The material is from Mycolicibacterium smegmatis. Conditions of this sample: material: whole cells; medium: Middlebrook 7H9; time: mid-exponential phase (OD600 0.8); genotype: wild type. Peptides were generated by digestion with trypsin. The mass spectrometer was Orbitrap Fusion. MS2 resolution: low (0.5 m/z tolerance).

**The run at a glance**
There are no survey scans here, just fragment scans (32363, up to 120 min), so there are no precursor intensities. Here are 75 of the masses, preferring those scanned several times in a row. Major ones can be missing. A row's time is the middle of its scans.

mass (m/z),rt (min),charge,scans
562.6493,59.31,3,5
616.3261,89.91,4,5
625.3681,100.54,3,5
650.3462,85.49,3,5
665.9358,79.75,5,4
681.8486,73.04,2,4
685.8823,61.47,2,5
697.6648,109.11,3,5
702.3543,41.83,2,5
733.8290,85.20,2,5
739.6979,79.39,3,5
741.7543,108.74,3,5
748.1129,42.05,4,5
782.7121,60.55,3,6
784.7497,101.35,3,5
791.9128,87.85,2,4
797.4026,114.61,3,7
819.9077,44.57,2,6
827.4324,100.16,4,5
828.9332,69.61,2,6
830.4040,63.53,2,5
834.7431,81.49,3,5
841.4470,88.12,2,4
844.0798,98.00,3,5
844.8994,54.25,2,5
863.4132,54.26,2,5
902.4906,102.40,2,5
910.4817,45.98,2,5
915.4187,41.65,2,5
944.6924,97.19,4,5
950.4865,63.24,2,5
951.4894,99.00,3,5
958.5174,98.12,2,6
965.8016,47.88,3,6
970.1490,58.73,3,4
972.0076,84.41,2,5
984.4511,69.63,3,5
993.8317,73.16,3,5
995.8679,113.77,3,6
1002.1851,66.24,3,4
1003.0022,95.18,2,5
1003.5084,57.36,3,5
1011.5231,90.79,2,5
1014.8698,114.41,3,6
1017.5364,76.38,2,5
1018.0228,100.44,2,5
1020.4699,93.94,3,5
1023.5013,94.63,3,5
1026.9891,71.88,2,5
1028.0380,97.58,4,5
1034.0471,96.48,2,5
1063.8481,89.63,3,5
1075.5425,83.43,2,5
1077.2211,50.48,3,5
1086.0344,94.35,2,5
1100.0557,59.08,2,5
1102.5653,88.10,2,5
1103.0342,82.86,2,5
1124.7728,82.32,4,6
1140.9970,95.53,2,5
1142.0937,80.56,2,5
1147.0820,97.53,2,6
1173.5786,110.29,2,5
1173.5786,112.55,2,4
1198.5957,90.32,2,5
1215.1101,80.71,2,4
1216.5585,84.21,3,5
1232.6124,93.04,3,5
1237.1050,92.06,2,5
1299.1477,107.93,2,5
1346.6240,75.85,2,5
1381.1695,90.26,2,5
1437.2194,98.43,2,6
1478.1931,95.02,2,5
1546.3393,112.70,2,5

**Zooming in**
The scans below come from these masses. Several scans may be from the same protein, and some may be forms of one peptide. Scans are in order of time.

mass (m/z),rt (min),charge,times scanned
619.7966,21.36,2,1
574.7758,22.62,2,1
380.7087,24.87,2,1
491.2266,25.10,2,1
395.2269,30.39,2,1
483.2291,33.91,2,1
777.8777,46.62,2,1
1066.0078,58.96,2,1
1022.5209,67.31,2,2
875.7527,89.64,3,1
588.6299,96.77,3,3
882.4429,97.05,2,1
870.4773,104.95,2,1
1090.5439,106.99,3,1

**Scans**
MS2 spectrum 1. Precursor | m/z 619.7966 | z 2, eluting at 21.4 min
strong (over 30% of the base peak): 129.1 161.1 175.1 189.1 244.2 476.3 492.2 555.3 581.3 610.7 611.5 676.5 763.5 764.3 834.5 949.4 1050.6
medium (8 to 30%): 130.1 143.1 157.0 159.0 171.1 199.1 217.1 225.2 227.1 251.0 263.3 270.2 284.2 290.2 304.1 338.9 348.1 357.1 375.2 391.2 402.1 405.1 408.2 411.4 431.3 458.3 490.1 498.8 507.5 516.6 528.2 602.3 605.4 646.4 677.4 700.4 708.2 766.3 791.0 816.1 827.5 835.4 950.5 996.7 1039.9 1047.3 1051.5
What each peak is: y1 175.1, y3 375.2, y4 476.3, y5 605.4, y6 676.5, y6++ 338.9, y7 763.5, y8 834.5, y9 949.4, y10 1050.6, b2 189.1, b3 290.2, b4 405.1, b2-H2O 171.1, a2 161.1, b5-H2O or y4-H2O 458.3, prec-H2O++ 610.7, y6 iso1 677.4, y8 iso1 835.4, y9 iso1 950.5, y10 iso1 1051.5
Top hit: TSTDASAETVTR - 99%

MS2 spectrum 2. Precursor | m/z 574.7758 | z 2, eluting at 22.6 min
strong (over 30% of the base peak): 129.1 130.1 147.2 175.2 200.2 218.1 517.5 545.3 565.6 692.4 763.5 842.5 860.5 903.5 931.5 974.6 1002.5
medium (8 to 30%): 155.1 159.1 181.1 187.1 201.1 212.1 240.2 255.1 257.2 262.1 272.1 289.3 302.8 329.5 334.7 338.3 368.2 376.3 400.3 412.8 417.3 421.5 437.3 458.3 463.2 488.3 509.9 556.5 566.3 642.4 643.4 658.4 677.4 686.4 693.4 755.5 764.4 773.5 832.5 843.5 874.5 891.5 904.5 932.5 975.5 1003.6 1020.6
What each peak is: y1 175.2, y2 289.3, y3 417.3, y4 545.3, y5 692.4, y6 763.5, y7 891.5, b2 187.1, b8 860.5, b9 974.6, y3-NH3 400.3, y7-NH3 874.5, b3-H2O 240.2, b4-H2O 368.2, b8-H2O 842.5, a2 159.1, a8 832.5, prec-H2O++ 565.6, y5 iso1 693.4, y6 iso1 764.4, b8-H2O iso1 843.5, b9 iso1 975.5
Top hit: EGAQAFQQNR - 99%

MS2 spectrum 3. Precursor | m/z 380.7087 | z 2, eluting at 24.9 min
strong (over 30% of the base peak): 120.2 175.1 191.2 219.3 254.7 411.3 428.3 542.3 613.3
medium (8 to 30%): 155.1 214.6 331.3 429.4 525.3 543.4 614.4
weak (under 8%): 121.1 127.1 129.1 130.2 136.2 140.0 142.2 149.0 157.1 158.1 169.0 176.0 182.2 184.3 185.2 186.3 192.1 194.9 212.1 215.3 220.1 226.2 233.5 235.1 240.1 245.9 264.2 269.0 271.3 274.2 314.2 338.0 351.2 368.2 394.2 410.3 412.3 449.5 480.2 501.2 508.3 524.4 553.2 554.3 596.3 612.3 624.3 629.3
What each peak is: y1 175.1, y2 274.2, y3 331.3, y4 428.3, y4++ 214.6, y5 542.3, y6 613.3, b2 219.3, y1-NH3 158.1, y3-NH3 314.2, y4-NH3 411.3, y5-NH3 525.3, y6-NH3 596.3, a2 191.2, y4 iso1 429.4, y5 iso1 543.4, y6 iso1 614.4
Top hit: FANPGVR - 99%

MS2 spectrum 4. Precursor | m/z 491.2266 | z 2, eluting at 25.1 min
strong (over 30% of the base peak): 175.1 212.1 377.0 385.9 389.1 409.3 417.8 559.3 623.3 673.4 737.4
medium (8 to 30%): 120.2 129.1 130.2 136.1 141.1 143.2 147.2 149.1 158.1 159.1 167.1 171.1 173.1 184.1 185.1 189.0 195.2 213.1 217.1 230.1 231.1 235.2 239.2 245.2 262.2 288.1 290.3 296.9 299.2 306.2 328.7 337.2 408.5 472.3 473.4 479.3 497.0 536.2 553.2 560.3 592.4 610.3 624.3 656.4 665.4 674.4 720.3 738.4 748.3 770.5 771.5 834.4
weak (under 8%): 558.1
What each peak is: y1 175.1, y2 290.3, y3 389.1, y4 536.2, y5 623.3, y6 737.4, y7 834.4, y7++ 417.8, b2 245.2, y1-NH3 158.1, y6-NH3 720.3, a2 217.1, y5 iso1 624.3, y6 iso1 738.4
Top hit: FPNSM[+15.9949]VDR - 99%

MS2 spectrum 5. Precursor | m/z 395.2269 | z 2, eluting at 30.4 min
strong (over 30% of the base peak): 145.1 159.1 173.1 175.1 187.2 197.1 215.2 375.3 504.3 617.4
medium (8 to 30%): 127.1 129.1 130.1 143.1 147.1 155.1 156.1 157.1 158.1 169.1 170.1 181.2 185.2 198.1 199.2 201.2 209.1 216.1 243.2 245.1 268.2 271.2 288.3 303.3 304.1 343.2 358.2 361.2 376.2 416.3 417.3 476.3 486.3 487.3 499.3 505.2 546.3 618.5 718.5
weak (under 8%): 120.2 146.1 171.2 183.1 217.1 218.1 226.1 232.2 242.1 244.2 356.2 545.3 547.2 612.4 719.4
What each peak is: y1 175.1, y2 288.3, y3 375.3, y4 504.3, y5 617.4, y6 718.5, b2 173.1, y1-H2O 157.1, y1-NH3 158.1, y3-NH3 358.2, y4-H2O 486.3, b2-H2O 155.1, b3-H2O 268.2, a2 145.1, y3 iso1 376.2, y4 iso1 505.2, y5 iso1 618.5
Top hit: ATLESLR - 99%

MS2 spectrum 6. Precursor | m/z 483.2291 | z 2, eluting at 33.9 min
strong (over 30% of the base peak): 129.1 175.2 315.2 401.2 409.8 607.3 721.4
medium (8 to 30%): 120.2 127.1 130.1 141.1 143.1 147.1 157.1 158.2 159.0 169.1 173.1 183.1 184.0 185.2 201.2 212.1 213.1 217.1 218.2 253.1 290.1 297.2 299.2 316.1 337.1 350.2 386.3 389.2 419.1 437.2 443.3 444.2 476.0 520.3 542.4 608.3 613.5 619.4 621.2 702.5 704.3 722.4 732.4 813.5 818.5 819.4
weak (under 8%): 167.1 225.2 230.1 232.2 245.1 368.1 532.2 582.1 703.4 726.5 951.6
Against scan 4, the neutral mass is about 16.00 Da lighter. The peaks in common include scan 4's b2, y1, y2 and y3. Shifted by that mass, divided by the ion's charge: that scan's y4 to 520.3, y5 to 607.3, y6 to 721.4, y7 to 818.5, y7++ to 409.8.
What each peak is: y1 175.2, y2 290.1, y3 389.2, y4 520.3, y5 607.3, y6 721.4, y7 818.5, y7++ 409.8, b2 245.1, y1-H2O 157.1, y6-NH3 704.3, a2 217.1, y5 iso1 608.3, y6 iso1 722.4, y7 iso1 819.4
Top hit: FPNSMVDR - 99%

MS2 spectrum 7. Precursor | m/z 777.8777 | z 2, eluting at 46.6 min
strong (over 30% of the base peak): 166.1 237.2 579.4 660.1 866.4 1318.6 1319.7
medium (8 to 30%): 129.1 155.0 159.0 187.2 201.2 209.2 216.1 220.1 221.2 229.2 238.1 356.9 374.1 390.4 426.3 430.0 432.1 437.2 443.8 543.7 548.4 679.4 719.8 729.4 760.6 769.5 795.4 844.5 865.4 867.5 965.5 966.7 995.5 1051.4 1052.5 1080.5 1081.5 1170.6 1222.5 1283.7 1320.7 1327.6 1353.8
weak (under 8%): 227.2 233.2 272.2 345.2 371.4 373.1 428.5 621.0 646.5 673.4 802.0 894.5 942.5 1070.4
What each peak is: y3 390.4, y5 548.4, y6 679.4, y7 865.4, y9 1051.4, y12 1318.6, y12++ 660.1, b2 237.2, b7-NH3 673.4, a2 209.2, imm(W) 159.0
Top hit: VHPGLGEWMSANTR - 90%

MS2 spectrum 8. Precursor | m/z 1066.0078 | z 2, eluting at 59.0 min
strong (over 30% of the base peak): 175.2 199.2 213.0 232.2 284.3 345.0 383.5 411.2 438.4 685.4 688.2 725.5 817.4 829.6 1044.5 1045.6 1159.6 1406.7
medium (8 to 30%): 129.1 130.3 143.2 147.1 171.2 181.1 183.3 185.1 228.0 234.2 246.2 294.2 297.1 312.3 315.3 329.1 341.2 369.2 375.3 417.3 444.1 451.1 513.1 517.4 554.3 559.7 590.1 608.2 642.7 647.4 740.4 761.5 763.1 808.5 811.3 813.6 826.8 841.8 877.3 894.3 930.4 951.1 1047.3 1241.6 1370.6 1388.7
What each peak is: y1 175.2, y2 246.2, y5 517.4, y7 688.2, y8 817.4, y9 930.4, y10 1044.5, y11 1159.6, y13 1406.7, b2 171.2, b4 315.3, b8 725.5, b4-H2O 297.1, a2 143.2, y10 iso1 1045.6
Top hit: GIGSPTIVSC[+57.0215]DNIEGNGDVAR - 99%

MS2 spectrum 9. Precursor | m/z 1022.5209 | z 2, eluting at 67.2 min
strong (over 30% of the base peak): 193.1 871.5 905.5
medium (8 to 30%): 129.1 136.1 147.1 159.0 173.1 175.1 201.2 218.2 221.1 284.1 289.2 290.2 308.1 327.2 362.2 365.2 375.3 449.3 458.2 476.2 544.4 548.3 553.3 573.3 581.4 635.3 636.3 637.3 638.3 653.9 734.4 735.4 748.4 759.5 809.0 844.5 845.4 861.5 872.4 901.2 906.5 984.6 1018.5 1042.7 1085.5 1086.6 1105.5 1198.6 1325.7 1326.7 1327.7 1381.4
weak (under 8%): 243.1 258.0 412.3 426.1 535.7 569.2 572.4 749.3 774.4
What each peak is: y1 175.1, y2 290.2, y5 637.3, y6 774.4, y7 871.5, y8 984.6, y9 1085.5, y10 1198.6, y11 1326.7, b2 201.2, b4 375.3, b5 476.2, b5-H2O 458.2, b6-NH3 572.4, a2 173.1, imm(Y) 136.1, y5 iso1 638.3, y7 iso1 872.4, y9 iso1 1086.6, y11 iso1 1327.7
Top hit: LSSSTLEQLTIPHPSYDR - 99%

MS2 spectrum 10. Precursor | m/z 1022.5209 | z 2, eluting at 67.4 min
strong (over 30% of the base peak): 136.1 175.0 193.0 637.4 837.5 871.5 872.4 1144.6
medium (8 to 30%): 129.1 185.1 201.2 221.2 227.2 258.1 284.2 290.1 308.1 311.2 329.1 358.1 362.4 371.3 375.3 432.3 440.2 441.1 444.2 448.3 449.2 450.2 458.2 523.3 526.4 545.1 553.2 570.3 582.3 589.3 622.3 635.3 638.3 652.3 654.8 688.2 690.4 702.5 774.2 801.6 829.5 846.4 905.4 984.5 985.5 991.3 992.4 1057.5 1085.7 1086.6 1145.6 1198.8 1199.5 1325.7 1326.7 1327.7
The same precursor as scan 9 and at about the same time. Recurring here: scan 9's y1, y2, y5, y7, y8, y9, y10 and y11.
What each peak is: y1 175.0, y2 290.1, y5 637.4, y7 871.5, y8 984.5, y9 1085.7, y10 1198.8, y11 1326.7, b2 201.2, b4 375.3, b6 589.3, b8 846.4, y4-NH3 523.3, b5-H2O 458.2, b8-NH3 829.5, a5 448.3, a7 690.4, imm(Y) 136.1, y5 iso1 638.3, y7 iso1 872.4, y8 iso1 985.5, y11 iso1 1327.7
Top hit: LSSSTLEQLTIPHPSYDR - 99%

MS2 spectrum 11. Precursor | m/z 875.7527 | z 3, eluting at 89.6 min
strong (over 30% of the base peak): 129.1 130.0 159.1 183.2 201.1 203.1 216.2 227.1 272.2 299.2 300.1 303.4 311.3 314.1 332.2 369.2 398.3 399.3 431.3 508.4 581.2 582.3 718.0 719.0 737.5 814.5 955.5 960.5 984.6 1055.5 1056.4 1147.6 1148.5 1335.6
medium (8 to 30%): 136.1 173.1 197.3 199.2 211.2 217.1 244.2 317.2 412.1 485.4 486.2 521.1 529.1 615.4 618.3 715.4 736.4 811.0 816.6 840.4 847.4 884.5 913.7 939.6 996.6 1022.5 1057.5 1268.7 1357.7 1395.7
What each peak is: y3 369.2, y5 581.2, y7 847.4, y8 960.5, y14++ 811.0, y20++ 1147.6, b2 203.1, b3 332.2, b4 431.3, b3-H2O 314.1, imm(Y) 136.1
Top hit: MAEVMEAQDGLYTLLLEHPDGHR - 90%

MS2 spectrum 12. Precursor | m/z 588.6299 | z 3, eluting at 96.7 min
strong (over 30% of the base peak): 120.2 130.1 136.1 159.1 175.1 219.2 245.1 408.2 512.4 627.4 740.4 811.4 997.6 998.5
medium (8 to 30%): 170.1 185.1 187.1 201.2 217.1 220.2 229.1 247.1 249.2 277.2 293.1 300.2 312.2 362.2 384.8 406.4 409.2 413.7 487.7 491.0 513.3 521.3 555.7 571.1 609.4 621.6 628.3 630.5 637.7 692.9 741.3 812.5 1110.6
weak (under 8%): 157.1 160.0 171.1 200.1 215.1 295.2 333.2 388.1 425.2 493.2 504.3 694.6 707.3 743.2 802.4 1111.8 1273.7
What each peak is: y1 175.1, y2 312.2, y3 425.2, y4 512.4, y5 627.4, y6 740.4, y7 811.4, y7++ 406.4, y8 997.6, y8+++ 333.2, y9 1110.6, y9++ 555.7, y10 1273.7, y10++ 637.7, b2 247.1, b3 362.2, y2-NH3 295.2, y3-NH3 408.2, y5-H2O 609.4, y11-H2O++ 692.9, b2-H2O 229.1, a2 219.2, imm(F) 120.2, imm(Y) 136.1, imm(W) 159.1, y3-NH3 iso1 409.2, y4 iso1 513.3, y5 iso1 628.3, y6 iso1 741.3, y7 iso1 812.5, y8 iso1 998.5, y9 iso1 1111.8
Top hit: FVDEYLWALDSLHR - 99%

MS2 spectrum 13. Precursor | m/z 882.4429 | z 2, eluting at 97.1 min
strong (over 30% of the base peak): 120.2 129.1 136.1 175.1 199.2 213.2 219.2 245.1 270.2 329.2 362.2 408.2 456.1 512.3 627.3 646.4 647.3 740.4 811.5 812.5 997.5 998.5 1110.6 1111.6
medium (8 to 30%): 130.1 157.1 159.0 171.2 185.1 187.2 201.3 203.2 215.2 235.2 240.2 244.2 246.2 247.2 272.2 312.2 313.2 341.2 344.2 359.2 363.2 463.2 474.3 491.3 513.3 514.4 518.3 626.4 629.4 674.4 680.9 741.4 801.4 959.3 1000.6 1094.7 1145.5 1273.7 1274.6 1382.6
Same neutral mass as scan 12, at another charge and at about the same time. Recurring here: scan 12's y2, y4, y5, y6, y7, y8, y9 and y10.
What each peak is: y1 175.1, y2 312.2, y4 512.3, y5 627.3, y6 740.4, y7 811.5, y8 997.5, y9 1110.6, y10 1273.7, b2 247.2, b3 362.2, b4 491.3, y1-H2O 157.1, b3-H2O 344.2, a2 219.2, a4 463.2, imm(Y) 136.1, imm(W) 159.0, y4 iso1 513.3, y6 iso1 741.4, y7 iso1 812.5, y8 iso1 998.5, y9 iso1 1111.6, y10 iso1 1274.6
Top hit: FVDEYLWALDSLHR - 99%

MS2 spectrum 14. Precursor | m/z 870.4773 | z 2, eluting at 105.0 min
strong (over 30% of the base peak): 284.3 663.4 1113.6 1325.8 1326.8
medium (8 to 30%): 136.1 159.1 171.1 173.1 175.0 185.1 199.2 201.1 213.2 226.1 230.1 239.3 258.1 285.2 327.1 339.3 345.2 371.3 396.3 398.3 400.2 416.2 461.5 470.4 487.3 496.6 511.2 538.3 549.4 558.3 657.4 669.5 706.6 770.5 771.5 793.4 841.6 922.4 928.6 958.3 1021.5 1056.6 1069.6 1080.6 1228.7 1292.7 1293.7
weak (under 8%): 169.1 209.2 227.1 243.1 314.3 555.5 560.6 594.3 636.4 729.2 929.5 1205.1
What each peak is: y1 175.0, y3 345.2, y4 416.2, y5 487.3, y6 558.3, y7 657.4, y8 770.5, y9 841.6, y10 928.6, y12 1056.6, y13 1113.6, y14 1228.7, y15 1325.8, y15++ 663.4, y16++ 729.2, b2 171.1, b3 284.3, y3-H2O 327.1, y4-H2O 398.3, y8 iso1 771.5, y10 iso1 929.5, y15 iso1 1326.8
Top hit: IGLMPDGGASALVAAAIGR - 99%

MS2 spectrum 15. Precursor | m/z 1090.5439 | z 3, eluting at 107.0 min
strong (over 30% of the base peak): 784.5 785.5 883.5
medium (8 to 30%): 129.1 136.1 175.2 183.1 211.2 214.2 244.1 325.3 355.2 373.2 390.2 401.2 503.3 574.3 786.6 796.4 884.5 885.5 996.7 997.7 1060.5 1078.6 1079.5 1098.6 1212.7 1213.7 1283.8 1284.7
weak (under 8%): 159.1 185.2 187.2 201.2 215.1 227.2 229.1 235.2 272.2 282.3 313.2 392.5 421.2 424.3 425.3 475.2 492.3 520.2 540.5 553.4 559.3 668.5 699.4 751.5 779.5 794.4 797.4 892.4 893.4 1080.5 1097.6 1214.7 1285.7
What each peak is: y1 175.2, y3 390.2, y4 503.3, y5 574.3, y7 784.5, y8 883.5, y9 996.7, y10 1097.6, y11 1212.7, y12 1283.8, b2 235.2, b4 421.2, b4++ 211.2, b5 520.2, b8 892.4, y3-NH3 373.2, b10-H2O 1060.5, imm(Y) 136.1, y8 iso1 884.5, y12 iso1 1284.7
Top hit: YAEGVDEQGEPINVEDQLADTLVPIALSQR - 99%

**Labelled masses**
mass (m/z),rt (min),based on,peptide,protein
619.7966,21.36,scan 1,TSTDASAETVTR,Enoyl-CoA hydratase PaaB (A0R2P3)
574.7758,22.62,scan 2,EGAQAFQQNR,Enoyl-CoA hydratase PaaB (A0R2P3)
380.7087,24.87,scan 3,FANPGVR,Mannitol dehydrogenase (I7G880)
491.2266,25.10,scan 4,FPNSM[+15.9949]VDR,Mannitol dehydrogenase (I7G880)
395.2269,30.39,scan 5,ATLESLR,Mannitol dehydrogenase (I7G880)
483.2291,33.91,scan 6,FPNSMVDR,Mannitol dehydrogenase (I7G880)
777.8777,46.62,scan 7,VHPGLGEWMSANTR,Mannitol dehydrogenase (I7G880)
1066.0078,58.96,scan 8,GIGSPTIVSC[+57.0215]DNIEGNGDVAR,Mannitol dehydrogenase (I7G880)
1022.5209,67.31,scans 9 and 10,LSSSTLEQLTIPHPSYDR,Mannitol dehydrogenase (I7G880)
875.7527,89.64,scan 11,MAEVMEAQDGLYTLLLEHPDGHR,Mannitol dehydrogenase (I7G880)
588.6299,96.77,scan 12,FVDEYLWALDSLHR,Mannitol dehydrogenase (I7G880)
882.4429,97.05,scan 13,FVDEYLWALDSLHR,Mannitol dehydrogenase (I7G880)
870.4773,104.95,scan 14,IGLMPDGGASALVAAAIGR,Enoyl-CoA hydratase PaaB (A0R2P3)
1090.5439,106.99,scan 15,YAEGVDEQGEPINVEDQLADTLVPIALSQR,Mannitol dehydrogenase (I7G880)

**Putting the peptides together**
- Scans 1, 2 and 14: 3 peptides of Enoyl-CoA hydratase PaaB (MSMEG_5185, A0R2P3). These scans cover residues 2-13, 152-170 and 259-268 of its 275 residues.
- Scans 3, 4, 5, 6, 7, 8, 9, 10, 11, 12, 13 and 15: 9 peptides of Mannitol dehydrogenase (MSMEI_5426, I7G880). These scans cover residues 28-45, 95-117, 184-204, 214-235, 366-372, 417-446, 468-481 and 486-492 of its 493 residues.